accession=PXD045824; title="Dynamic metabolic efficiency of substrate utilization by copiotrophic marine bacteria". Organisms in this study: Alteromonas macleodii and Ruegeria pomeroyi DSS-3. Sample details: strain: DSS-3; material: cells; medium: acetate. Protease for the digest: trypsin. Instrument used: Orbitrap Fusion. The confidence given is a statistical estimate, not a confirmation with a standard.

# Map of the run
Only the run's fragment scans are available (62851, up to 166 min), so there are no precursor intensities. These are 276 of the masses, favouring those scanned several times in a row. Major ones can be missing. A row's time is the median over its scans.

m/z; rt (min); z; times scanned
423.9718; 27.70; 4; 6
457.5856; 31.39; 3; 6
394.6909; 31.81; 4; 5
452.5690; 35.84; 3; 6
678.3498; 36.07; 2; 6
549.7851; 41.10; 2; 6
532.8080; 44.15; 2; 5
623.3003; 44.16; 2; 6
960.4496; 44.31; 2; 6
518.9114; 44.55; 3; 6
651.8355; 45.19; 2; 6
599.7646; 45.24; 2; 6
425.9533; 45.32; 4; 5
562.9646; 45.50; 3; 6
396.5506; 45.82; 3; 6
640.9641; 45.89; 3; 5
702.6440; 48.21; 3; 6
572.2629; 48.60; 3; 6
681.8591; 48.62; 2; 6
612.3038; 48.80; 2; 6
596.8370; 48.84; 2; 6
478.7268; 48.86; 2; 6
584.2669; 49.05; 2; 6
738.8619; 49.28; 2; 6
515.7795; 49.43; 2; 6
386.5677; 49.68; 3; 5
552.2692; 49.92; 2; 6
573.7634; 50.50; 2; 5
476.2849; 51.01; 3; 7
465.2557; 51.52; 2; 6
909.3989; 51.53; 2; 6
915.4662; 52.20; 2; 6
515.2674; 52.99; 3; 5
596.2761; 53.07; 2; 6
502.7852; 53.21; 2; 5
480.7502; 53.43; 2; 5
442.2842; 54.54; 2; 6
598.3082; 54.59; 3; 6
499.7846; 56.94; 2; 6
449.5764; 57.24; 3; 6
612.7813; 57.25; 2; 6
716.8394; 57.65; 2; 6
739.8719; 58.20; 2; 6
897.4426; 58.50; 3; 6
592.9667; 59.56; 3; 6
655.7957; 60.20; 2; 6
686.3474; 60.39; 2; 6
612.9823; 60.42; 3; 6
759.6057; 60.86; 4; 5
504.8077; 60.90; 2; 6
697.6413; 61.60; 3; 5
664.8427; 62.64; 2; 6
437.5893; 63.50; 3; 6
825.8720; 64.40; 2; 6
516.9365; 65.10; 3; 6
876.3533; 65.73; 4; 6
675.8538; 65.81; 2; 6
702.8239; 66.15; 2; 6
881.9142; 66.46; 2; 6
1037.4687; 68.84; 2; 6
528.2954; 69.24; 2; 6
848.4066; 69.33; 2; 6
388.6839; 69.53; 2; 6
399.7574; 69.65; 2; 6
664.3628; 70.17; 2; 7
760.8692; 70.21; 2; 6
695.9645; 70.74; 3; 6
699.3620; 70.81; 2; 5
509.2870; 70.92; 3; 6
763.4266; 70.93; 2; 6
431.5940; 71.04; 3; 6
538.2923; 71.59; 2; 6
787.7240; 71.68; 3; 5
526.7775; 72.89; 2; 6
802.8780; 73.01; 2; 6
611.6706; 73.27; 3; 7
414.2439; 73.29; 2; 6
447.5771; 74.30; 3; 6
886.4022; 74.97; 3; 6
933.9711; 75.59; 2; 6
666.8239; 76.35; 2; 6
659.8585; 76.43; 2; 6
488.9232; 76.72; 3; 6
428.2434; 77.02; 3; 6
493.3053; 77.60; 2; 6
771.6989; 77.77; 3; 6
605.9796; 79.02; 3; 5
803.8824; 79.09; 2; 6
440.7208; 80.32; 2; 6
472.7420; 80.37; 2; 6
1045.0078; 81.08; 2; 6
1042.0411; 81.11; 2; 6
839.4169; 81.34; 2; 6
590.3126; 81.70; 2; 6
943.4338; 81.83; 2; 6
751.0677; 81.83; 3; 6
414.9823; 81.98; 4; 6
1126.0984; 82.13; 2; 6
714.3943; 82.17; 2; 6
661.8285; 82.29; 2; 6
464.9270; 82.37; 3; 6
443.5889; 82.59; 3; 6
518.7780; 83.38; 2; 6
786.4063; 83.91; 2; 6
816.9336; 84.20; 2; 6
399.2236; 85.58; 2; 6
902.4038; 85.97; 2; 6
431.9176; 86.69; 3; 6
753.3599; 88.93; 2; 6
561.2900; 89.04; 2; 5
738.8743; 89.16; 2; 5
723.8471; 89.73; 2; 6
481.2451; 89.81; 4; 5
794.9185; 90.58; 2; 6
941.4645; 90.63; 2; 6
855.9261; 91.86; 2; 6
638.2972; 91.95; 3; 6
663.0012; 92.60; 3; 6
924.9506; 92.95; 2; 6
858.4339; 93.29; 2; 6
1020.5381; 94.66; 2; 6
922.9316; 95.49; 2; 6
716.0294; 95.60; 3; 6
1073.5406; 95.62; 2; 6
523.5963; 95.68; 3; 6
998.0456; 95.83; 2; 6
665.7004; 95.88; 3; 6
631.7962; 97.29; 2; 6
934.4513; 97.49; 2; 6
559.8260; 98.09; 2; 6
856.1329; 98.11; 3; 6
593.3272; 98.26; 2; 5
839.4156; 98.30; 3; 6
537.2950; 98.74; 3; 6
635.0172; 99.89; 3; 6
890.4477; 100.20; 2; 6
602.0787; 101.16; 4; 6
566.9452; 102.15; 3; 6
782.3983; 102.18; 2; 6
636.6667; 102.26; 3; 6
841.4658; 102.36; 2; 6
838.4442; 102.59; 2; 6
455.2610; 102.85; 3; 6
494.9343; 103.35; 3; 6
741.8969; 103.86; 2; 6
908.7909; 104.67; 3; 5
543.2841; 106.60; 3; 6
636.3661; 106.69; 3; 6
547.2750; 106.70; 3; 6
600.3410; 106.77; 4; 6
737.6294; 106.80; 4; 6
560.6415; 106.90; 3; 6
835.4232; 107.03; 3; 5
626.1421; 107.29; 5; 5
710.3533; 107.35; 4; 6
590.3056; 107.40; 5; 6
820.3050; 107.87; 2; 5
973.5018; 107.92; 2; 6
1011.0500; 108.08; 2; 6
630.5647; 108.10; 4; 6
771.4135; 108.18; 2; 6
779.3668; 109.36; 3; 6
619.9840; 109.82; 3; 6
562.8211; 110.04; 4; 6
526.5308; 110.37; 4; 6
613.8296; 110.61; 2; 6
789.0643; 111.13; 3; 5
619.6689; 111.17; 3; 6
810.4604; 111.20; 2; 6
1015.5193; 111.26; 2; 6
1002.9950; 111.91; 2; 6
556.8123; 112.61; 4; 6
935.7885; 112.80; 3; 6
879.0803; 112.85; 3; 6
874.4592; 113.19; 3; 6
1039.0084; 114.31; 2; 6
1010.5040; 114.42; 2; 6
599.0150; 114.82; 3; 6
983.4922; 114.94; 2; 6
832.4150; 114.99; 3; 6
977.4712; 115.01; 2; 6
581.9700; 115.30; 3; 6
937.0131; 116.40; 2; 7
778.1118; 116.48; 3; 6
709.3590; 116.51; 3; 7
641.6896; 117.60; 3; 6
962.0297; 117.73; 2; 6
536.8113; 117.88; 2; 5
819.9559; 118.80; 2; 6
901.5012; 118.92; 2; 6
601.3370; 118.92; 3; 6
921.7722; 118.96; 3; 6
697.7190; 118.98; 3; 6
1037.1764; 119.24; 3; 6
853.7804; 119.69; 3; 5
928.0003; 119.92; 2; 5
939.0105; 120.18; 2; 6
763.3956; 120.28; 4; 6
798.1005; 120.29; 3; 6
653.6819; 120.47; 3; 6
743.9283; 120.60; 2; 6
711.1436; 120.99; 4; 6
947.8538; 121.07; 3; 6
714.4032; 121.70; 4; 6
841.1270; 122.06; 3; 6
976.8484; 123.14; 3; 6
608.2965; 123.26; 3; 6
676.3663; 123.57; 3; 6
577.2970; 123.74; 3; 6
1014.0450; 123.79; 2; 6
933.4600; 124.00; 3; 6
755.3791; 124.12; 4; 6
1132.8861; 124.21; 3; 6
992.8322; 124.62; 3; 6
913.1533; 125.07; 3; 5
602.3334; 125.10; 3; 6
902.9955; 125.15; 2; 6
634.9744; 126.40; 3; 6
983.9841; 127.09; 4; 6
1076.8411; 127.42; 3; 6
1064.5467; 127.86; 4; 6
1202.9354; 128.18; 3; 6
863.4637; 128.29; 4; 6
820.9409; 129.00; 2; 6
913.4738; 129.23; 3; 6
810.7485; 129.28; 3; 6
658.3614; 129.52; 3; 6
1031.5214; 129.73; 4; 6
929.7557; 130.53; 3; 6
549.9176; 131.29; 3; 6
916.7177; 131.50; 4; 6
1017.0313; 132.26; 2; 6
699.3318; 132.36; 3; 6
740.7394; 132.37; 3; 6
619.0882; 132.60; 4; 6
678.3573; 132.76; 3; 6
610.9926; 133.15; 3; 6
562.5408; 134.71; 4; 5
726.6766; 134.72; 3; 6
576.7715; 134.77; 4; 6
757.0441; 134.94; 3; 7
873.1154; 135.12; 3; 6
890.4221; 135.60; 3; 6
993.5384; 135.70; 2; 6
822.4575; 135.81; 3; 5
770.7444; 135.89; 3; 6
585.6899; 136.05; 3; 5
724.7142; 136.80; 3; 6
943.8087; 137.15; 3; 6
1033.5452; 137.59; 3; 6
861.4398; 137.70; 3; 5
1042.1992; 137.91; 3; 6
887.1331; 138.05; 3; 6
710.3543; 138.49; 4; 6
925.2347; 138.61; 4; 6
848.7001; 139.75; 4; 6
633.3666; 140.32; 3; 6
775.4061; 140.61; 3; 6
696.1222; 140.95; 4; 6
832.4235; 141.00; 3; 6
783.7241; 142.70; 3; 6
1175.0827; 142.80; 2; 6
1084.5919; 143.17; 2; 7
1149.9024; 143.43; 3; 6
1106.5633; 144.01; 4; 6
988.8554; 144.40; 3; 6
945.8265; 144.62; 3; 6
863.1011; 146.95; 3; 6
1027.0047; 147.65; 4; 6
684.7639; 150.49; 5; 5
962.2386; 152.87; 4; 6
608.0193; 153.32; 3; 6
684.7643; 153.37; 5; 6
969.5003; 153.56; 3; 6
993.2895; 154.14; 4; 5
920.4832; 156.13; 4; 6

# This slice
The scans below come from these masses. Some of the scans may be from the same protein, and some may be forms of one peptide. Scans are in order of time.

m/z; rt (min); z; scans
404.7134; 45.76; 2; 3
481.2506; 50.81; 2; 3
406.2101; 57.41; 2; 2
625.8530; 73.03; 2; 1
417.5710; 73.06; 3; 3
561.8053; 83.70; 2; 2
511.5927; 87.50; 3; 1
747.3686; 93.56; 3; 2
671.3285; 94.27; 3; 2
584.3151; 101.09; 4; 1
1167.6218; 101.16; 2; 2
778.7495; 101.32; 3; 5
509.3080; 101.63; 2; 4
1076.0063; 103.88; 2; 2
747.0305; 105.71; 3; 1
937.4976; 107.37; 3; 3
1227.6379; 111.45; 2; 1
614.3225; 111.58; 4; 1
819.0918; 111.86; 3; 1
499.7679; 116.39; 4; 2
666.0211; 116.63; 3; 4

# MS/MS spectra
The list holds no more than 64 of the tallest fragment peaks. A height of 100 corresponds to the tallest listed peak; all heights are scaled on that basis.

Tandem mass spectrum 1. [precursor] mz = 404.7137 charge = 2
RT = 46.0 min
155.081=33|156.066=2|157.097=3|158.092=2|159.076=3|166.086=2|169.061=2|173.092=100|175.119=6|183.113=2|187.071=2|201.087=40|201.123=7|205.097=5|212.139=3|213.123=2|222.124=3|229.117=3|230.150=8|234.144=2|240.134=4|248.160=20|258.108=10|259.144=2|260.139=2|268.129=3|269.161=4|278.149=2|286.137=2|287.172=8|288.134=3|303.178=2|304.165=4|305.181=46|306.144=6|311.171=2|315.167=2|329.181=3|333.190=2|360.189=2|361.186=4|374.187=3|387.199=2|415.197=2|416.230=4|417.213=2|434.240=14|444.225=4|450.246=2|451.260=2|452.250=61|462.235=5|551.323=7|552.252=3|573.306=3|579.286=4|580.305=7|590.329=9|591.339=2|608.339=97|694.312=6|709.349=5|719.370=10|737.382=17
What each peak is: 248.160 is y2 | 305.181 is y3 | 452.250 is y4 | 551.323 is y5 | 608.339 is y6 | 737.382 is y7 | 201.087 is b2 | 258.108 is b3 | 230.150 is y2-H2O | 287.172 is y3-H2O | 434.240 is y4-H2O | 590.329 is y6-H2O | 719.370 is y7-H2O | 360.189 is y7-H2O²⁺ | 173.092 is a2 | 157.097 is internal GV | 159.076 is internal GT | 169.061 is internal EG-H2O | 187.071 is internal EG | 205.097 is internal FG | 268.129 is internal EGV-H2O | 286.137 is internal EGV | 288.134 is internal FGT-H2O | 304.165 is internal GVF | 306.144 is internal FGT | 361.186 is internal GVFG
Candidates: {"AEGVFGTK": 0.99}

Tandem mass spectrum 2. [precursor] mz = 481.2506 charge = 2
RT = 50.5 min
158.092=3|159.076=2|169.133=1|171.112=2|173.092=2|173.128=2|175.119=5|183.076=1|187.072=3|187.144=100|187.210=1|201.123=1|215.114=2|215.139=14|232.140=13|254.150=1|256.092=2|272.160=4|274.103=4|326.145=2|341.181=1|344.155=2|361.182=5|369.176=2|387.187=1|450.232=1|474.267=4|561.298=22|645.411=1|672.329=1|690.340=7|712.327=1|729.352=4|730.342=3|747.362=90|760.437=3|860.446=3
What each peak is: 175.119 is y1 | 232.140 is y2 | 361.182 is y3 | 474.267 is y4 | 561.298 is y5 | 690.340 is y6 | 747.362 is y7 | 860.446 is y8 | 215.139 is b2 | 272.160 is b3 | 158.092 is y1-NH3 | 215.114 is y2-NH3 | 344.155 is y3-NH3 | 672.329 is y6-H2O | 729.352 is y7-H2O | 730.342 is y7-NH3 | 254.150 is b3-H2O | 187.144 is a2 | 159.076 is internal GE-CO | 171.112 is internal LG | 173.128 is internal SI-CO | 187.072 is internal GE | 201.123 is internal SI | 256.092 is internal GES-H2O | 274.103 is internal GES | 387.187 is internal LGES
Candidates: {"TLGESIEGR": 0.99}

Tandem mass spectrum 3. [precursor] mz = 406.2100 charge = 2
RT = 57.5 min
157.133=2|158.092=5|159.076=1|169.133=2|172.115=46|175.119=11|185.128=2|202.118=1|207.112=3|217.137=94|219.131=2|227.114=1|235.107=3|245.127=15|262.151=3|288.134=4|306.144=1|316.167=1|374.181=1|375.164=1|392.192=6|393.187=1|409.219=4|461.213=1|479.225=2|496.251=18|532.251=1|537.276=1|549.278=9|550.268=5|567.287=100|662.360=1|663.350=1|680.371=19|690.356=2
What each peak is: 175.119 is y1 | 262.151 is y2 | 409.219 is y3 | 496.251 is y4 | 567.287 is y5 | 680.371 is y6 | 316.167 is b3 | 550.268 is b5 | 158.092 is y1-NH3 | 392.192 is y3-NH3 | 479.225 is y4-NH3 | 549.278 is y5-H2O | 662.360 is y6-H2O | 663.350 is y6-NH3 | 217.137 is a2 | 157.133 is internal IA-CO | 159.076 is internal AS | 185.128 is internal IA | 207.112 is internal SF-CO | 235.107 is internal SF | 288.134 is internal ASF-H2O | 306.144 is internal ASF
Candidates: {"MIASFSR": 0.99}

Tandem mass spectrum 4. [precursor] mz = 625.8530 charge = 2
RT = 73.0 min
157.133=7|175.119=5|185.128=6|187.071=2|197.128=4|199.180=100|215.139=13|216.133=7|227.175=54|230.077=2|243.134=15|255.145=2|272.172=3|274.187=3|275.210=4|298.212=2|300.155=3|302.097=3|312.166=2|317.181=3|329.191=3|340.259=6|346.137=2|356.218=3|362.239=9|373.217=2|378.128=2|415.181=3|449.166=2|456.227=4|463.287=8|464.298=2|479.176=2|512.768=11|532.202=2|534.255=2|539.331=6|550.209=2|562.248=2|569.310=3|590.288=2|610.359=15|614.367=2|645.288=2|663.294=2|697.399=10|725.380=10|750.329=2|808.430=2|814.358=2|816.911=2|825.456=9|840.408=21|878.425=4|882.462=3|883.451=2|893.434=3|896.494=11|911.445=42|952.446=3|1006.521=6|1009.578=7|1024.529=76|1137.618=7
What each peak is: 275.210 is y2 | 362.239 is y3 | 463.287 is y4 | 610.359 is y5 | 725.380 is y6 | 840.408 is y7 | 911.445 is y8 | 456.227 is y8²⁺ | 1024.529 is y9 | 512.768 is y9²⁺ | 1137.618 is y10 | 569.310 is y10²⁺ | 227.175 is b2 | 340.259 is b3 | 893.434 is y8-H2O | 1006.521 is y9-H2O | 199.180 is a2 | 157.133 is internal LA-CO | 185.128 is internal LA | 187.071 is internal AD | 216.133 is internal SK | 298.212 is internal ILA | 300.155 is internal LAD | 302.097 is internal ADD | 317.181 is internal TSK | 378.128 is internal DDF | 415.181 is internal LADD | 449.166 is internal ADDF | 479.176 is internal DDFT
Candidates: {"IILADDFTSKK": 0.99}

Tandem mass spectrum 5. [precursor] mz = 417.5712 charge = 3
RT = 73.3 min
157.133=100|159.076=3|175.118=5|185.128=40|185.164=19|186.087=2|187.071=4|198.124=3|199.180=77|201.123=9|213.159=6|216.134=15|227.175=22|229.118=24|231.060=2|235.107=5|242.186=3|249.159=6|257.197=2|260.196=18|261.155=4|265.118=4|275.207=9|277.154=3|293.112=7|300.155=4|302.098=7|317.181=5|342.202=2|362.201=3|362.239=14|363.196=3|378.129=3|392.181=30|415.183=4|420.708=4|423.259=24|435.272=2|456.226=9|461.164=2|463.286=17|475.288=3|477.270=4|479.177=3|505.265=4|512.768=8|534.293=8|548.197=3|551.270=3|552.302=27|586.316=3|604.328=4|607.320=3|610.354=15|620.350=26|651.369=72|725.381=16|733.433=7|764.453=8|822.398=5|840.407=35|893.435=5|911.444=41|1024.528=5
The same neutral mass as scan 4, in a different charge state and at about the same time. The peaks in common include scan 4's y4, y5, y6, y7, y8, y8²⁺, y9 and y9²⁺.
What each peak is: 275.207 is y2 | 362.239 is y3 | 463.286 is y4 | 610.354 is y5 | 725.381 is y6 | 363.196 is y6²⁺ | 840.407 is y7 | 420.708 is y7²⁺ | 911.444 is y8 | 456.226 is y8²⁺ | 1024.528 is y9 | 512.768 is y9²⁺ | 227.175 is b2 | 257.197 is y2-H2O | 822.398 is y7-H2O | 893.435 is y8-H2O | 199.180 is a2 | 300.155 is internal LAD | 302.098 is internal ADD | 317.181 is internal TSK | 378.129 is internal DDF | 415.183 is internal LADD | 479.177 is internal DDFT
Candidates: {"IILADDFTSKK": 0.99}

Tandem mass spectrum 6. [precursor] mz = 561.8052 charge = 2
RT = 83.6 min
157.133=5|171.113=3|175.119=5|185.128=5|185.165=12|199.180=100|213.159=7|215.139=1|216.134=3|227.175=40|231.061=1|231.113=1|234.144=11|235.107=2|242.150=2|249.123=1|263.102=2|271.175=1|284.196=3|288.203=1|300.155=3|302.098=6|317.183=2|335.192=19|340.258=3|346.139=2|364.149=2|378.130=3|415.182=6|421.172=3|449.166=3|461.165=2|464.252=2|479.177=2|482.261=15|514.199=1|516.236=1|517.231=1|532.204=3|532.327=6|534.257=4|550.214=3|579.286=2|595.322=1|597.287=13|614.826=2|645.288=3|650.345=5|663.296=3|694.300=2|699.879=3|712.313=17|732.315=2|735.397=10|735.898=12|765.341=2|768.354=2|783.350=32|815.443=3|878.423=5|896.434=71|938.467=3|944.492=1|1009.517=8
Against scan 4, this peptide measures about 128.10 Da lighter. The peaks in common include scan 4's b2 and b3. Moved by the same mass: that scan's y3 to 234.144 (y2 here), y4 to 335.192 (y3 here), y5 to 482.261 (y4 here), y6 to 597.287 (y5 here), y7 to 712.313 (y6 here).
What each peak is: 234.144 is y2 | 335.192 is y3 | 482.261 is y4 | 597.287 is y5 | 712.313 is y6 | 783.350 is y7 | 896.434 is y8 | 1009.517 is y9 | 227.175 is b2 | 340.258 is b3 | 216.134 is y2-H2O | 317.183 is y3-H2O | 464.252 is y4-H2O | 694.300 is y6-H2O | 765.341 is y7-H2O | 878.423 is y8-H2O | 199.180 is a2 | 157.133 is internal LA-CO | 185.128 is internal LA | 231.061 is internal DD | 231.113 is internal FT-H2O | 235.107 is internal DF-CO | 249.123 is internal FT | 263.102 is internal DF | 300.155 is internal LAD | 302.098 is internal ADD | 346.139 is internal DFT-H2O | 364.149 is internal DFT | 378.130 is internal DDF | 415.182 is internal LADD | 449.166 is internal ADDF | 479.177 is internal DDFT
Candidates: {"IILADDFTSK": 0.99}
Apparently also in the isolation window: LVAVAAGREPADMIIR (3+), giving 175.119 is y1 | 213.159 is b2 | 284.196 is b3 | 288.203 is y2 | 532.327 is y4 | 815.443 is y7 | 944.492 is y8

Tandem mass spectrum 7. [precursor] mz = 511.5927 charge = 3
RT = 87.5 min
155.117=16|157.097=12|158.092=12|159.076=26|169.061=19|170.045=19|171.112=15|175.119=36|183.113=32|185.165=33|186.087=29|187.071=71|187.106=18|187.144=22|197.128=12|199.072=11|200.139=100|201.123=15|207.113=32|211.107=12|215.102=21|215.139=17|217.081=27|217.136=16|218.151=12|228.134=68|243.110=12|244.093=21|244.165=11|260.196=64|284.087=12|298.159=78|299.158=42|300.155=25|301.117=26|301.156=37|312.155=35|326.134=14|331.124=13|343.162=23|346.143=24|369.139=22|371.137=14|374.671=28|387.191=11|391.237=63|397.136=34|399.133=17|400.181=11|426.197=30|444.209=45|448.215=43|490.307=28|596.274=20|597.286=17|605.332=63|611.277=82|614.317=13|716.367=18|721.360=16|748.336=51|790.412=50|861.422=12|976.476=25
What each peak is: 260.196 is y2 | 391.237 is y3 | 490.307 is y4 | 605.332 is y5 | 790.412 is y7 | 976.476 is y9 | 228.134 is b2 | 343.162 is b3 | 444.209 is b4 | 614.317 is b6 | 716.367 is y6-NH3 | 211.107 is b2-NH3 | 326.134 is b3-NH3 | 426.197 is b4-H2O | 597.286 is b6-NH3 | 200.139 is a2 | 244.093 is internal GEG | 300.155 is internal LGE | 346.143 is internal DVM | 400.181 is internal GQDV
Candidates: {"NLDTLGEGQDVMLK": 0.99}

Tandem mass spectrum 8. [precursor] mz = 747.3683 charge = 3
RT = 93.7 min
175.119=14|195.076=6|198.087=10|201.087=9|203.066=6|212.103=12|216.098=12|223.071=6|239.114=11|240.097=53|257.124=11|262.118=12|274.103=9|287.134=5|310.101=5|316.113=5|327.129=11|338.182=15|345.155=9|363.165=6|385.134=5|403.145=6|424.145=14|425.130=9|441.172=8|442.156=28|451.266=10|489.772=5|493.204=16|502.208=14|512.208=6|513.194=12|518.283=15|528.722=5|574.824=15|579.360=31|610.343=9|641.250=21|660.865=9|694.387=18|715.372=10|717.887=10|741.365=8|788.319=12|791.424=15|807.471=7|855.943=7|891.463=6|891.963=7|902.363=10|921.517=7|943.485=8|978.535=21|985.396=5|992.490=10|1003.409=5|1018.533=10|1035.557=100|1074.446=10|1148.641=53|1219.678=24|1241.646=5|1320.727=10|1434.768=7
What each peak is: 175.119 is y1 | 338.182 is y2 | 451.266 is y3 | 579.360 is y4 | 694.387 is y5 | 807.471 is y6 | 921.517 is y7 | 978.535 is y8 | 489.772 is y8²⁺ | 1035.557 is y9 | 518.283 is y9²⁺ | 1148.641 is y10 | 574.824 is y10²⁺ | 1219.678 is y11 | 610.343 is y11²⁺ | 1320.727 is y12 | 660.865 is y12²⁺ | 1434.768 is y13 | 717.887 is y13²⁺ | 791.424 is y14²⁺ | 855.943 is y15²⁺ | 891.463 is y16²⁺ | 992.490 is y18²⁺ | 257.124 is b2 | 1018.533 is y9-NH3 | 239.114 is b2-H2O | 240.097 is b2-NH3 | 327.129 is b3-NH3 | 441.172 is b4-H2O | 442.156 is b4-NH3 | 512.208 is b5-H2O | 513.194 is b5-NH3 | 641.250 is b6-H2O | 788.319 is b7-H2O | 902.363 is b8-H2O | 1003.409 is b9-H2O | 1074.446 is b10-H2O | 741.365 is prec-H2O³⁺ | 198.087 is internal QS-H2O | 201.087 is internal AE | 203.066 is internal SD | 216.098 is internal QS | 262.118 is internal FN | 274.103 is internal SDA | 287.134 is internal NTA | 316.113 is internal DAE | 345.155 is internal FNT-H2O | 363.165 is internal FNT | 403.145 is internal SDAE | 891.963 is y16²⁺ iso1
Candidates: {"QQSDAEFNTALGGNIDKIYR": 0.99}

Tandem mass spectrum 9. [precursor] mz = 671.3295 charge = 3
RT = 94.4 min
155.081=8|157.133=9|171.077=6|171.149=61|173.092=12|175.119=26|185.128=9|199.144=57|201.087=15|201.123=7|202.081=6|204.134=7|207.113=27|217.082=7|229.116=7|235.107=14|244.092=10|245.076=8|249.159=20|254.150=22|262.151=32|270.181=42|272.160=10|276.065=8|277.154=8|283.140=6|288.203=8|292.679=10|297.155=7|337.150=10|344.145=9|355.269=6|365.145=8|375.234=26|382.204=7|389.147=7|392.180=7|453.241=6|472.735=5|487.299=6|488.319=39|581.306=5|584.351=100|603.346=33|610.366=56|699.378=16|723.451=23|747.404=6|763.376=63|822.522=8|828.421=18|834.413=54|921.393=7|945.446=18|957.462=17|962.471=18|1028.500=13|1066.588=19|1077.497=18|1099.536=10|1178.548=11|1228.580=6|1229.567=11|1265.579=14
What each peak is: 175.119 is y1 | 262.151 is y2 | 375.234 is y3 | 488.319 is y4 | 603.346 is y5 | 763.376 is y6 | 834.413 is y7 | 962.471 is y8 | 1077.497 is y9 | 1265.579 is y11 | 199.144 is b2 | 270.181 is b3 | 747.404 is b8 | 945.446 is y8-NH3 | 472.735 is y8-H2O²⁺ | 171.149 is a2 | 157.133 is internal AL-CO | 185.128 is internal AL | 201.123 is internal LS | 202.081 is internal SGG | 217.082 is internal TD | 229.116 is internal DL | 244.092 is internal DQ | 276.065 is internal C(+57.02)D | 365.145 is internal SGGY | 389.147 is internal C(+57.02)DL
Candidates: {"VVALSGGYSTDQAC(+57.02)DLLSR": 0.99}
Apparently also in the isolation window: ATVAGAGALAEAAEEDPAQLR (3+), giving 173.092 is b2 | 272.160 is b3 | 288.203 is y2 | 487.299 is y4 | 584.351 is y5 | 699.378 is y6 | 828.421 is y7 | 957.462 is y8 | 1028.500 is y9 | 1099.536 is y10 | 1228.580 is y11

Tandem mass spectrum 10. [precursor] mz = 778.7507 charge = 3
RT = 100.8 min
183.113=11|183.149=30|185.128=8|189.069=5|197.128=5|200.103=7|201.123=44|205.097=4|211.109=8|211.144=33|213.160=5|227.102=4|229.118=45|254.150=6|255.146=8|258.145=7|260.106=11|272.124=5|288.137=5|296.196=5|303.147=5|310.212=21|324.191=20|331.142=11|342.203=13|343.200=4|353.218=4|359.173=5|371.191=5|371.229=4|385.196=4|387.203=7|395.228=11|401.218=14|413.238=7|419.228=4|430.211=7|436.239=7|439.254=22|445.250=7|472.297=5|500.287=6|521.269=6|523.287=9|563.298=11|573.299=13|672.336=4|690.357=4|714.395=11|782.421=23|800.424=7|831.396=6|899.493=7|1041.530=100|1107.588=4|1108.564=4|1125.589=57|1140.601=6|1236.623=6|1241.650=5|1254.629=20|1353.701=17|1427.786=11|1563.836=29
What each peak is: 436.239 is y4 | 573.299 is y5 | 800.424 is y7 | 899.493 is y8 | 1125.589 is y10 | 563.298 is y10²⁺ | 1254.629 is y11 | 1353.701 is y12 | 1563.836 is y14 | 782.421 is y14²⁺ | 229.118 is b2 | 342.203 is b3 | 413.238 is b4 | 672.336 is b7 | 1108.564 is y10-NH3 | 1236.623 is y11-H2O | 211.109 is b2-H2O | 324.191 is b3-H2O | 395.228 is b4-H2O | 523.287 is b6-H2O | 201.123 is a2 | 183.149 is internal PI-CO | 185.128 is internal IA | 189.069 is internal GM | 197.128 is internal VP | 200.103 is internal AAG | 211.144 is internal PI | 213.160 is internal VI | 227.102 is internal EP | 260.106 is internal AGM | 288.137 is internal GMV | 310.212 is internal VPI | 331.142 is internal AAGM | 359.173 is internal AGMV | 439.254 is internal PIVE | 690.357 is internal PEVNIH
Candidates: {"EVIAAGMVPIVEPEVNIHSTTK": 0.99}

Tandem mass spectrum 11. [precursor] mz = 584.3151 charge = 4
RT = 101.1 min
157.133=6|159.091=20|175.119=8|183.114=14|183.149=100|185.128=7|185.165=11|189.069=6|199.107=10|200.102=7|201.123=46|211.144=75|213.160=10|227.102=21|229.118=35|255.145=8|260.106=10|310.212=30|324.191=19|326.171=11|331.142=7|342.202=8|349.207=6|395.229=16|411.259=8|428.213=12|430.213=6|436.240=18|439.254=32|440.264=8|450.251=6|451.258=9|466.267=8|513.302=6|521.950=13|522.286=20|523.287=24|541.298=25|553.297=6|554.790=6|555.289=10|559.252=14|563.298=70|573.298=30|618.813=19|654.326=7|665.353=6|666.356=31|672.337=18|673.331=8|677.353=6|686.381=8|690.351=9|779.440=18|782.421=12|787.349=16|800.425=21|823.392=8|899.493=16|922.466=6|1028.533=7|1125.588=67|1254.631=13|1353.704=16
The same neutral mass as scan 10, at another charge and at about the same time. The peaks in common include scan 10's y5, y7, y8, y10, y10²⁺, y11, y12 and y14²⁺.
What each peak is: 349.207 is y3 | 436.240 is y4 | 573.298 is y5 | 686.381 is y6 | 800.425 is y7 | 899.493 is y8 | 450.251 is y8²⁺ | 1028.533 is y9 | 1125.588 is y10 | 563.298 is y10²⁺ | 1254.631 is y11 | 1353.704 is y12 | 677.353 is y12²⁺ | 782.421 is y14²⁺ | 521.950 is y14³⁺ | 229.118 is b2 | 342.202 is b3 | 541.298 is b6 | 672.337 is b7 | 555.289 is y5-H2O | 554.790 is y10-NH3²⁺ | 618.813 is y11-H2O²⁺ | 324.191 is b3-H2O | 395.229 is b4-H2O | 466.267 is b5-H2O | 523.287 is b6-H2O | 654.326 is b7-H2O | 201.123 is a2 | 513.302 is a6 | 157.133 is internal IA-CO | 183.149 is internal PI-CO | 185.128 is internal IA | 185.165 is internal VI-CO | 189.069 is internal GM | 199.107 is internal EP-CO | 200.102 is internal AAG | 211.144 is internal PI | 213.160 is internal VI | 227.102 is internal EP | 260.106 is internal AGM | 310.212 is internal VPI | 326.171 is internal VEP | 331.142 is internal AAGM | 439.254 is internal PIVE | 553.297 is internal PEVNI | 665.353 is internal PIVEPE | 690.351 is internal PEVNIH | 522.286 is y14³⁺ iso1
Candidates: {"EVIAAGMVPIVEPEVNIHSTTK": 0.99}

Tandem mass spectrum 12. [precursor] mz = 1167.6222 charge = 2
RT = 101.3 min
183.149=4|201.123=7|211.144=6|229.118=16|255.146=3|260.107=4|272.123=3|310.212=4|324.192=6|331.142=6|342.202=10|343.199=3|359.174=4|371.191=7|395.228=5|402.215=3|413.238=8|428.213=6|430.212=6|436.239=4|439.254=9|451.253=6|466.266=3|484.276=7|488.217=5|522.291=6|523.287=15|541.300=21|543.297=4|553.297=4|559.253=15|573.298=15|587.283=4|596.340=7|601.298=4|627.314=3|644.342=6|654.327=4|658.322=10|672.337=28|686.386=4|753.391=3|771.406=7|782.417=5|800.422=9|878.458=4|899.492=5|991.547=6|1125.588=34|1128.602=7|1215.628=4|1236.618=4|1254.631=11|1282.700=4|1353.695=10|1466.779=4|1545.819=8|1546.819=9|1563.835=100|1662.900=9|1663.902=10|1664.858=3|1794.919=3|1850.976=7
Same neutral mass as scan 10, in a different charge state. Recurring here: scan 10's y5, y7, y8, y10, y11, y12, y14 and y14²⁺.
What each peak is: 436.239 is y4 | 573.298 is y5 | 686.386 is y6 | 800.422 is y7 | 899.492 is y8 | 1125.588 is y10 | 1254.631 is y11 | 1353.695 is y12 | 1466.779 is y13 | 1563.835 is y14 | 782.417 is y14²⁺ | 1662.900 is y15 | 1850.976 is y17 | 229.118 is b2 | 342.202 is b3 | 413.238 is b4 | 484.276 is b5 | 541.300 is b6 | 672.337 is b7 | 771.406 is b8 | 1236.618 is y11-H2O | 1545.819 is y14-H2O | 1546.819 is y14-NH3 | 324.192 is b3-H2O | 395.228 is b4-H2O | 466.266 is b5-H2O | 523.287 is b6-H2O | 654.327 is b7-H2O | 753.391 is b8-H2O | 201.123 is a2 | 644.342 is a7 | 183.149 is internal PI-CO | 211.144 is internal PI | 260.107 is internal AGM | 310.212 is internal VPI | 331.142 is internal AAGM | 359.174 is internal AGMV | 439.254 is internal PIVE | 553.297 is internal PEVNI | 1663.902 is y15 iso1
Candidates: {"EVIAAGMVPIVEPEVNIHSTTK": 0.99}

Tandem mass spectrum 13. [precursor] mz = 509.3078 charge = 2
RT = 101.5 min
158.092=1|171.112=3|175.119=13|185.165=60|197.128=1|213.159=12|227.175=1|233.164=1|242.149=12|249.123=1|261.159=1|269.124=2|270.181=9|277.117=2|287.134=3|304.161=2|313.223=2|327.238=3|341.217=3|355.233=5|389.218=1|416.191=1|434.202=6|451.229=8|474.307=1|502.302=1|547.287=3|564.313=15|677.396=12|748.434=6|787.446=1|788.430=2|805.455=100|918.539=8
What each peak is: 175.119 is y1 | 304.161 is y2 | 451.229 is y3 | 564.313 is y4 | 677.396 is y5 | 748.434 is y6 | 805.455 is y7 | 918.539 is y8 | 213.159 is b2 | 270.181 is b3 | 341.217 is b4 | 158.092 is y1-NH3 | 287.134 is y2-NH3 | 434.202 is y3-NH3 | 547.287 is y4-NH3 | 787.446 is y7-H2O | 788.430 is y7-NH3 | 185.165 is a2 | 313.223 is a4 | 171.112 is internal IG | 227.175 is internal IL | 233.164 is internal LF-CO | 242.149 is internal IGA | 249.123 is internal FE-CO | 261.159 is internal LF | 277.117 is internal FE | 355.233 is internal IGAI
Candidates: {"VIGAILFER": 0.99}

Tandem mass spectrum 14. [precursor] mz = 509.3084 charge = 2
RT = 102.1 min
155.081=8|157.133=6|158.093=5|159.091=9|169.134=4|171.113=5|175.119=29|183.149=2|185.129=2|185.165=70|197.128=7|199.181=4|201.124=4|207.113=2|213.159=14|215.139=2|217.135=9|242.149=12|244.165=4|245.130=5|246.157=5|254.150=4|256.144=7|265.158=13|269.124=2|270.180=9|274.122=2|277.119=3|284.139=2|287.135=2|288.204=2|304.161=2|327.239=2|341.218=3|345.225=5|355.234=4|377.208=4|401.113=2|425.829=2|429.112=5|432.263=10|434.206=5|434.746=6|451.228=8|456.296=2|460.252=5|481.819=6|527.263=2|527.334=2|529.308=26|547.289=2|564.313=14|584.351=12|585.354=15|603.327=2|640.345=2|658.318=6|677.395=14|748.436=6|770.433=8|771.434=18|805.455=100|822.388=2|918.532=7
Same precursor as scan 13. Shared peaks include scan 13's y1, y2, y3, y4, y5, y6, y7 and y8.
What each peak is: 175.119 is y1 | 304.161 is y2 | 451.228 is y3 | 564.313 is y4 | 677.395 is y5 | 748.436 is y6 | 805.455 is y7 | 918.532 is y8 | 213.159 is b2 | 270.180 is b3 | 341.218 is b4 | 158.093 is y1-NH3 | 287.135 is y2-NH3 | 434.206 is y3-NH3 | 547.289 is y4-NH3 | 185.165 is a2 | 157.133 is internal AI-CO | 171.113 is internal IG | 185.129 is internal AI | 242.149 is internal IGA | 277.119 is internal FE | 355.234 is internal IGAI
Candidates: {"VIGAILFER": 0.99}

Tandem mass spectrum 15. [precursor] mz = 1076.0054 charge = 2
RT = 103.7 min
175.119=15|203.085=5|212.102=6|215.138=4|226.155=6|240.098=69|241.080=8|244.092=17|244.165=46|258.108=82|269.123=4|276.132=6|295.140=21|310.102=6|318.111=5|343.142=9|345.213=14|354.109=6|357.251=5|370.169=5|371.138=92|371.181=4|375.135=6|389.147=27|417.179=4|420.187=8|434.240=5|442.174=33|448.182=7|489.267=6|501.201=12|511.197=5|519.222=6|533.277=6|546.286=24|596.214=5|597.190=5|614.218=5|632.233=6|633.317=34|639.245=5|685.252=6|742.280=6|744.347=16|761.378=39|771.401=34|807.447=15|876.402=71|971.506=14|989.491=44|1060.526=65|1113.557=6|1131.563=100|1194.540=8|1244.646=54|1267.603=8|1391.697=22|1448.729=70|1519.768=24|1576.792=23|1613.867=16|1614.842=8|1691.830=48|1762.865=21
What each peak is: 244.165 is y2 | 345.213 is y3 | 489.267 is y5 | 546.286 is y6 | 633.317 is y7 | 761.378 is y8 | 876.402 is y9 | 989.491 is y10 | 1060.526 is y11 | 1131.563 is y12 | 1244.646 is y13 | 1391.697 is y14 | 1448.729 is y15 | 1519.768 is y16 | 1576.792 is y17 | 1691.830 is y18 | 1762.865 is y19 | 258.108 is b2 | 389.147 is b3 | 632.233 is b6 | 226.155 is y2-H2O | 744.347 is y8-NH3 | 1113.557 is y12-H2O | 240.098 is b2-H2O | 241.080 is b2-NH3 | 371.138 is b3-H2O | 442.174 is b4-H2O | 614.218 is b6-H2O | 685.252 is b7-H2O | 742.280 is b8-H2O | 203.085 is internal MA | 244.092 is internal DQ | 276.132 is internal AGF | 318.111 is internal MAN(+0.98) | 375.135 is internal MAN(+0.98)G
Candidates: {"EQMAN(+0.98)GAGFIAALDQSGGSTPK": 0.99}

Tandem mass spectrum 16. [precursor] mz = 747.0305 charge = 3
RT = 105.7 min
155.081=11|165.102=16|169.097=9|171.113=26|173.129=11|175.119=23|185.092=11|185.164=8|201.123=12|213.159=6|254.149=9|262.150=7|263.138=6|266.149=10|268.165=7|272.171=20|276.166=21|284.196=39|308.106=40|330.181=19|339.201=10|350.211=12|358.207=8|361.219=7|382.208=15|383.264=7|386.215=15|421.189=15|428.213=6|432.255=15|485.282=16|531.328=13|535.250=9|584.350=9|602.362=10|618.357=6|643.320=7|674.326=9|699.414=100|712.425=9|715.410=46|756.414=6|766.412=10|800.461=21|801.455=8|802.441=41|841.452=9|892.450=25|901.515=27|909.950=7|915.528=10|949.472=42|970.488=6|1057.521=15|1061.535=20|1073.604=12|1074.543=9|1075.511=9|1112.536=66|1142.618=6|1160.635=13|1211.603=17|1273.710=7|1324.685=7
What each peak is: 175.119 is y1 | 262.150 is y2 | 361.219 is y3 | 432.255 is y4 | 531.328 is y5 | 602.362 is y6 | 699.414 is y7 | 350.211 is y7²⁺ | 800.461 is y8 | 901.515 is y9 | 1061.535 is y10 | 308.106 is b2 | 421.189 is b3 | 674.326 is b6 | 584.350 is y6-H2O | 254.149 is internal PGV | 268.165 is internal LPG | 339.201 is internal PAVA | 382.208 is internal PGVQ
Candidates: {"FC(+57.02)LPGVQNGGFC(+57.02)TTPAVAVSR via the M+1 peak": 0.70, "FC(+57.02)LPGVQN(+0.98)GGFC(+57.02)TTPAVAVSR": 0.30}
The extra dalton could be deamidation or an isotope peak.

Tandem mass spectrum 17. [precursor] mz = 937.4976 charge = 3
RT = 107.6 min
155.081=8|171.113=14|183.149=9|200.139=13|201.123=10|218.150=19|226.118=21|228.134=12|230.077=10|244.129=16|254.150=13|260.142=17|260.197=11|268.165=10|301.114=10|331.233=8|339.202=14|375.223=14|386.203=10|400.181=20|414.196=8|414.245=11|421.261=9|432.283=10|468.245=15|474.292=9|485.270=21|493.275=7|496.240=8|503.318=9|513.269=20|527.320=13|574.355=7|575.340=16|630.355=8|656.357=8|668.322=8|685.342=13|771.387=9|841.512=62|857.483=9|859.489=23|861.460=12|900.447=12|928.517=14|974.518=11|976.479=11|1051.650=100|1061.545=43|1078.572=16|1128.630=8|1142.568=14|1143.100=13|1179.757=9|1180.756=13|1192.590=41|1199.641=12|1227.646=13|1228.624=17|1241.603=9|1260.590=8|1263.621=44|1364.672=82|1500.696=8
What each peak is: 218.150 is y2 | 331.233 is y3 | 432.283 is y4 | 503.318 is y5 | 574.355 is y6 | 841.512 is y9 | 421.261 is y9²⁺ | 1051.650 is y11 | 1179.757 is y12 | 1142.568 is y22²⁺ | 1227.646 is y24²⁺ | 861.460 is y25³⁺ | 527.320 is b5 | 656.357 is b6 | 771.387 is b7 | 386.203 is b7²⁺ | 1241.603 is b12 | 685.342 is b13²⁺ | 1500.696 is b14 | 200.139 is y2-H2O | 339.202 is b3-H2O | 976.479 is b18-H2O²⁺ | 201.123 is a2 | 226.118 is internal AAT-H2O | 244.129 is internal AAT | 268.165 is internal IPG
Candidates: {"IDKGLEDEANGVQMMKPIPGLAATLAK": 0.99}

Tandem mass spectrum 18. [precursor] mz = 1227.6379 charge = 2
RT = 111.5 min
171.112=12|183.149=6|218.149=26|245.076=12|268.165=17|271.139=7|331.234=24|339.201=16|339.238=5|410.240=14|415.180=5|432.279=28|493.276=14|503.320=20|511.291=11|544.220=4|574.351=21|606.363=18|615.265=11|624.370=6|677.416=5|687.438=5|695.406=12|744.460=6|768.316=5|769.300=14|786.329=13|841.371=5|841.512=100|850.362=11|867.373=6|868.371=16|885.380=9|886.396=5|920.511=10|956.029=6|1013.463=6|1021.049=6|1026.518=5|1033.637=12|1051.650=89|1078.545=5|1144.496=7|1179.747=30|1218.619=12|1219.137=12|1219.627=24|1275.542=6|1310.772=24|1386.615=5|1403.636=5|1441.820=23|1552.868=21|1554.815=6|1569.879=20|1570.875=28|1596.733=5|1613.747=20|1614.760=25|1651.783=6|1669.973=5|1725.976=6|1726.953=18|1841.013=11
Against scan 17, this peptide measures about 356.21 Da lighter. The peaks in common include scan 17's y2, y3, y4, y5, y6, y9, y11 and y12. Moved by the same mass: scan 17's b5 to 171.112 (b2 here), b7 to 415.180 (b4 here), b12 to 885.380 (b9 here), b14 to 1144.496 (b11 here).
What each peak is: 218.149 is y2 | 331.234 is y3 | 432.279 is y4 | 503.320 is y5 | 574.351 is y6 | 687.438 is y7 | 744.460 is y8 | 841.512 is y9 | 1051.650 is y11 | 1179.747 is y12 | 1310.772 is y13 | 1441.820 is y14 | 1569.879 is y15 | 1725.976 is y17 | 920.511 is y18²⁺ | 956.029 is y19²⁺ | 171.112 is b2 | 415.180 is b4 | 544.220 is b5 | 615.265 is b6 | 786.329 is b8 | 885.380 is b9 | 1013.463 is b10 | 1144.496 is b11 | 1275.542 is b12 | 1403.636 is b13 | 1613.747 is b15 | 1033.637 is y11-H2O | 1552.868 is y15-NH3 | 768.316 is b8-H2O | 769.300 is b8-NH3 | 867.373 is b9-H2O | 868.371 is b9-NH3 | 1386.615 is b13-NH3 | 1596.733 is b15-NH3 | 1218.619 is prec-H2O²⁺ | 1219.137 is prec-NH3²⁺ | 245.076 is internal ED | 268.165 is internal IPG | 271.139 is internal NGV | 339.201 is internal PGLA | 339.238 is internal KPI | 410.240 is internal PGLAA | 1570.875 is y15 iso1 | 1614.760 is b15 iso1
Candidates: {"GLEDEANGVQMMKPIPGLAATLAK": 0.99}

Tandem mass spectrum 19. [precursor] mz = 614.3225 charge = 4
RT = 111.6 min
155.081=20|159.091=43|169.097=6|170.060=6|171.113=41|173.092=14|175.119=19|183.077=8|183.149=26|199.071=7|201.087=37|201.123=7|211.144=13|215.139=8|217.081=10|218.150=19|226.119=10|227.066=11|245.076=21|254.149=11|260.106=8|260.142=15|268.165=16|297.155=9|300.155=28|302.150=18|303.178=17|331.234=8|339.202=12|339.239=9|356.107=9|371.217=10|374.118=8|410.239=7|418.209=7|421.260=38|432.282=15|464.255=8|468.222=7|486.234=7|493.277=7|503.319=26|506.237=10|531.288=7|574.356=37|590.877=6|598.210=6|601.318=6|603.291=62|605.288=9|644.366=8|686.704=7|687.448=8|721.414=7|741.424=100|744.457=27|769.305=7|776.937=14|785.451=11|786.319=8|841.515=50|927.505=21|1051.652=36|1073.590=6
Same neutral mass as scan 18, in a different charge state and at about the same time. Recurring here: scan 18's y2, y3, y4, y5, y6, y8, y9 and y11.
What each peak is: 218.150 is y2 | 331.234 is y3 | 432.282 is y4 | 503.319 is y5 | 574.356 is y6 | 744.457 is y8 | 841.515 is y9 | 421.260 is y9²⁺ | 1051.652 is y11 | 721.414 is y14²⁺ | 785.451 is y15²⁺ | 171.113 is b2 | 300.155 is b3 | 786.319 is b8 | 201.123 is y2-NH3 | 776.937 is y15-NH3²⁺ | 769.305 is b8-NH3 | 268.165 is internal IPG | 339.202 is internal PGLA | 339.239 is internal KPI | 356.107 is internal EDE-H2O | 374.118 is internal EDE | 410.239 is internal PGLAA
Candidates: {"GLEDEANGVQMMKPIPGLAATLAK": 0.99}
Apparently also in the isolation window: EAVWPLLDAGR (2+), giving 175.119 is y1 | 201.087 is b2 | 303.178 is y3 | 486.234 is b4 | 531.288 is y5 | 741.424 is y7 | 927.505 is y8

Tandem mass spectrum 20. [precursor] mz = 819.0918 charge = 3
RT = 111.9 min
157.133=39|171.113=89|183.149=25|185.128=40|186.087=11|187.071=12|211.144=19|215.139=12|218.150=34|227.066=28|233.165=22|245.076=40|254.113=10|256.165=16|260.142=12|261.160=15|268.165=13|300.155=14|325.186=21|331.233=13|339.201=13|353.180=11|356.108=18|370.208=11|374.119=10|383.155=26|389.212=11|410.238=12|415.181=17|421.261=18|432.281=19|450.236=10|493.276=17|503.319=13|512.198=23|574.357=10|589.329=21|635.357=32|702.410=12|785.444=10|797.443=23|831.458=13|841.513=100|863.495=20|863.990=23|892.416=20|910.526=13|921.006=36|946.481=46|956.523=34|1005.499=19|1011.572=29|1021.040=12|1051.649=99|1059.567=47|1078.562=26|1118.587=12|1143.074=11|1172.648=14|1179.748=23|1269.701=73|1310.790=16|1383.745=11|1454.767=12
Relative to scan 18, the neutral mass is about 0.99 Da heavier. Recurring here: scan 18's y3, y4, y5, y6, y9, y11, y12 and y13. Moved by the same mass, divided by the ion's charge: that scan's y18²⁺ to 921.006, y19²⁺ to 956.523.
What each peak is: 218.150 is y2 | 331.233 is y3 | 432.281 is y4 | 503.319 is y5 | 574.357 is y6 | 841.513 is y9 | 421.261 is y9²⁺ | 1051.649 is y11 | 1179.748 is y12 | 1310.790 is y13 | 785.444 is y15²⁺ | 863.495 is y17²⁺ | 921.006 is y18²⁺ | 956.523 is y19²⁺ | 1021.040 is y20²⁺ | 1078.562 is y21²⁺ | 1143.074 is y22²⁺ | 171.113 is b2 | 300.155 is b3 | 415.181 is b4 | 157.133 is internal LA-CO | 183.149 is internal PI-CO | 185.128 is internal LA | 187.071 is internal AN(+0.98) | 211.144 is internal PI | 215.139 is internal TL | 227.066 is internal ED-H2O | 245.076 is internal ED | 256.165 is internal LAA | 260.142 is internal MK | 268.165 is internal IPG | 339.201 is internal PGLA | 356.108 is internal EDE-H2O | 374.119 is internal EDE | 410.238 is internal PGLAA | 863.990 is y17²⁺ iso1
Candidates: {"GLEDEAN(+0.98)GVQMMKPIPGLAATLAK": 0.95}

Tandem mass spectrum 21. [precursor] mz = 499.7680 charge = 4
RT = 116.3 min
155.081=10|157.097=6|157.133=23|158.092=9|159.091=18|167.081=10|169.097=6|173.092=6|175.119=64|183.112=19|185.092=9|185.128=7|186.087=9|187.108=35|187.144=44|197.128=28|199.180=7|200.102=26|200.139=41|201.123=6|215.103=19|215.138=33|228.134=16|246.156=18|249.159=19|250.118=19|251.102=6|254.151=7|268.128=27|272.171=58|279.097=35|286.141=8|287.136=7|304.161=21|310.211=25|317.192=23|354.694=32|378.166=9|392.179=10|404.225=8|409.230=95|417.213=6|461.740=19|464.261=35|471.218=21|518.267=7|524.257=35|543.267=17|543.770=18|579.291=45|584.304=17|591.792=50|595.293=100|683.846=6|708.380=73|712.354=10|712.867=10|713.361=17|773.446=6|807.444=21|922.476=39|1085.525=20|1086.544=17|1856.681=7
What each peak is: 175.119 is y1 | 272.171 is y2 | 409.230 is y3 | 524.257 is y4 | 595.293 is y5 | 708.380 is y6 | 354.694 is y6²⁺ | 807.444 is y7 | 404.225 is y7²⁺ | 922.476 is y8 | 461.740 is y8²⁺ | 1085.525 is y9 | 543.267 is y9²⁺ | 215.138 is b2 | 158.092 is y1-NH3 | 683.846 is y12-NH3²⁺ | 197.128 is b2-H2O | 310.211 is b3-H2O | 187.144 is a2 | 155.081 is internal TA-H2O | 157.097 is internal PS-CO | 157.133 is internal LA-CO | 167.081 is internal PS-H2O | 173.092 is internal TA | 185.092 is internal PS | 185.128 is internal LA | 186.087 is internal AN | 187.108 is internal DV-CO | 200.139 is internal NL-CO | 215.103 is internal DV | 228.134 is internal NL | 251.102 is internal YD-CO | 268.128 is internal PST-H2O | 279.097 is internal YD | 286.141 is internal PST | 287.136 is internal TAN | 378.166 is internal YDV | 392.179 is internal LYD | 471.218 is internal PSTAN | 584.304 is internal PSTANL | 543.770 is y9²⁺ iso1
Candidates: {"LTIPSTANLYDVLADHPR": 0.99}

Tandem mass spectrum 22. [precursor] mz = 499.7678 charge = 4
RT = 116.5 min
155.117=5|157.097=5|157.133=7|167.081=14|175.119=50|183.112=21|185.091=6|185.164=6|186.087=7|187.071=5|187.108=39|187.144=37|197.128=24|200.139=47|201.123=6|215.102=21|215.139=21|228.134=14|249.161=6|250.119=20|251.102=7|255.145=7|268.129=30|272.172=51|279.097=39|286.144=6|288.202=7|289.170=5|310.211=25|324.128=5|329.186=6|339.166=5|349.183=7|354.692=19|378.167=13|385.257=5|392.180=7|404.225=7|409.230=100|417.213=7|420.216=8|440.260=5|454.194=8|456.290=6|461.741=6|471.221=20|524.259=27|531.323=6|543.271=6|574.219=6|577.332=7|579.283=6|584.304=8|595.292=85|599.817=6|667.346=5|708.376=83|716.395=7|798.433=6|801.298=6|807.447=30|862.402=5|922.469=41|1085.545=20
Same precursor as scan 21 and at about the same time. Shared peaks include that scan's y6, y6²⁺, y7, y7²⁺, y8, y8²⁺, y9 and y9²⁺.
What each peak is: 175.119 is y1 | 272.172 is y2 | 409.230 is y3 | 524.259 is y4 | 595.292 is y5 | 708.376 is y6 | 354.692 is y6²⁺ | 807.447 is y7 | 404.225 is y7²⁺ | 922.469 is y8 | 461.741 is y8²⁺ | 1085.545 is y9 | 543.271 is y9²⁺ | 599.817 is y10²⁺ | 215.139 is b2 | 798.433 is b8 | 255.145 is y2-NH3 | 197.128 is b2-H2O | 310.211 is b3-H2O | 187.144 is a2 | 157.097 is internal PS-CO | 167.081 is internal PS-H2O | 185.091 is internal PS | 186.087 is internal AN | 187.071 is internal AD | 187.108 is internal DV-CO | 200.139 is internal NL-CO | 215.102 is internal DV | 228.134 is internal NL | 251.102 is internal YD-CO | 279.097 is internal YD | 324.128 is internal ADH | 378.167 is internal YDV | 392.180 is internal LYD | 471.221 is internal PSTAN | 584.304 is internal PSTANL
Candidates: {"LTIPSTANLYDVLADHPR": 0.99}

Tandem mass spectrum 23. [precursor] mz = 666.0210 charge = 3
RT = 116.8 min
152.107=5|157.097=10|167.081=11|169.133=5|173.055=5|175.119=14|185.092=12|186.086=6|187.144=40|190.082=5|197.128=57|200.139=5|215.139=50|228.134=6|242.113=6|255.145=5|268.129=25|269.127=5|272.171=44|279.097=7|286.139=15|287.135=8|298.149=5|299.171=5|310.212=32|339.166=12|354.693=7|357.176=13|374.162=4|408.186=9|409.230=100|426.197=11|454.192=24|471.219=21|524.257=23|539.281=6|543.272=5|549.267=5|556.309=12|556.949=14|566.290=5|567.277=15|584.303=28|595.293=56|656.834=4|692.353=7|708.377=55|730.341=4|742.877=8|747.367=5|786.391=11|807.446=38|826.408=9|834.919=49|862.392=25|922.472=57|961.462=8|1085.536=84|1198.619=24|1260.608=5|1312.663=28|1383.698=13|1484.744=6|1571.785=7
The same neutral mass as scan 22, at another charge and at about the same time. Shared peaks include that scan's y4, y5, y6, y6²⁺, y7, y8, y9 and y9²⁺.
What each peak is: 175.119 is y1 | 272.171 is y2 | 409.230 is y3 | 524.257 is y4 | 595.293 is y5 | 298.149 is y5²⁺ | 708.377 is y6 | 354.693 is y6²⁺ | 807.446 is y7 | 922.472 is y8 | 1085.536 is y9 | 543.272 is y9²⁺ | 1198.619 is y10 | 1312.663 is y11 | 656.834 is y11²⁺ | 1383.698 is y12 | 692.353 is y12²⁺ | 1484.744 is y13 | 742.877 is y13²⁺ | 1571.785 is y14 | 786.391 is y14²⁺ | 834.919 is y15²⁺ | 556.949 is y15³⁺ | 215.139 is b2 | 255.145 is y2-NH3 | 826.408 is y15-NH3²⁺ | 197.128 is b2-H2O | 310.212 is b3-H2O | 187.144 is a2 | 157.097 is internal PS-CO | 167.081 is internal PS-H2O | 185.092 is internal PS | 186.086 is internal AN | 200.139 is internal NL-CO | 228.134 is internal NL | 268.129 is internal PST-H2O | 279.097 is internal YD | 286.139 is internal PST | 287.135 is internal TAN | 299.171 is internal ANL | 357.176 is internal PSTA | 471.219 is internal PSTAN | 584.303 is internal PSTANL
Candidates: {"LTIPSTANLYDVLADHPR": 0.99}

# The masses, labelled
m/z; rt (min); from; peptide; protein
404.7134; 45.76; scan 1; AEGVFGTK; fda
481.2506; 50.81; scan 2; TLGESIEGR; fda
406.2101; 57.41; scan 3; MIASFSR; fda
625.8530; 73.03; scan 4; IILADDFTSKK; fda
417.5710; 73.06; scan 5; IILADDFTSKK; fda
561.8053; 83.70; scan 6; IILADDFTSK; fda
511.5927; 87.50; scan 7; NLDTLGEGQDVMLK; fda
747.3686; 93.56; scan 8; QQSDAEFNTALGGNIDKIYR; fda
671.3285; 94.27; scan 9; VVALSGGYSTDQAC(+57.02)DLLSR; fda
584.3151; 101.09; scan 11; EVIAAGMVPIVEPEVNIHSTTK; fda
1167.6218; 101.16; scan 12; EVIAAGMVPIVEPEVNIHSTTK; fda
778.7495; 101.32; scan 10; EVIAAGMVPIVEPEVNIHSTTK; fda
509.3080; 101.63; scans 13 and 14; VIGAILFER; fda
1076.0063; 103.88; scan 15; EQMAN(+0.98)GAGFIAALDQSGGSTPK; fda
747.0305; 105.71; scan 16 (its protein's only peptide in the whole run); FC(+57.02)LPGVQNGGFC(+57.02)TTPAVAVSR via the M+1 peak (uncertain); Enoyl-CoA hydratase/isomerase family protein (Q5LQZ3) (rests on one peptide)
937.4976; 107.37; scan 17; IDKGLEDEANGVQMMKPIPGLAATLAK; fda
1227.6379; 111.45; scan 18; GLEDEANGVQMMKPIPGLAATLAK; fda
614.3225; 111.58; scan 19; GLEDEANGVQMMKPIPGLAATLAK; fda
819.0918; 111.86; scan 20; GLEDEAN(+0.98)GVQMMKPIPGLAATLAK; fda
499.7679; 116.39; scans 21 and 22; LTIPSTANLYDVLADHPR; fda
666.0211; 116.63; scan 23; LTIPSTANLYDVLADHPR; fda

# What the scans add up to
- Scans 1, 2, 3, 4, 5, 6, 7, 8, 9, 10, 11, 12, 13, 14, 15, 17, 18, 19, 20, 21, 22 and 23: 14 peptides of fructose-bisphosphate aldolase (fda, Q5LS70). These scans cover residues 8-29, 58-86, 104-138, 164-185, 199-230, 234-252, 256-262 and 271-290 of its 293 residues.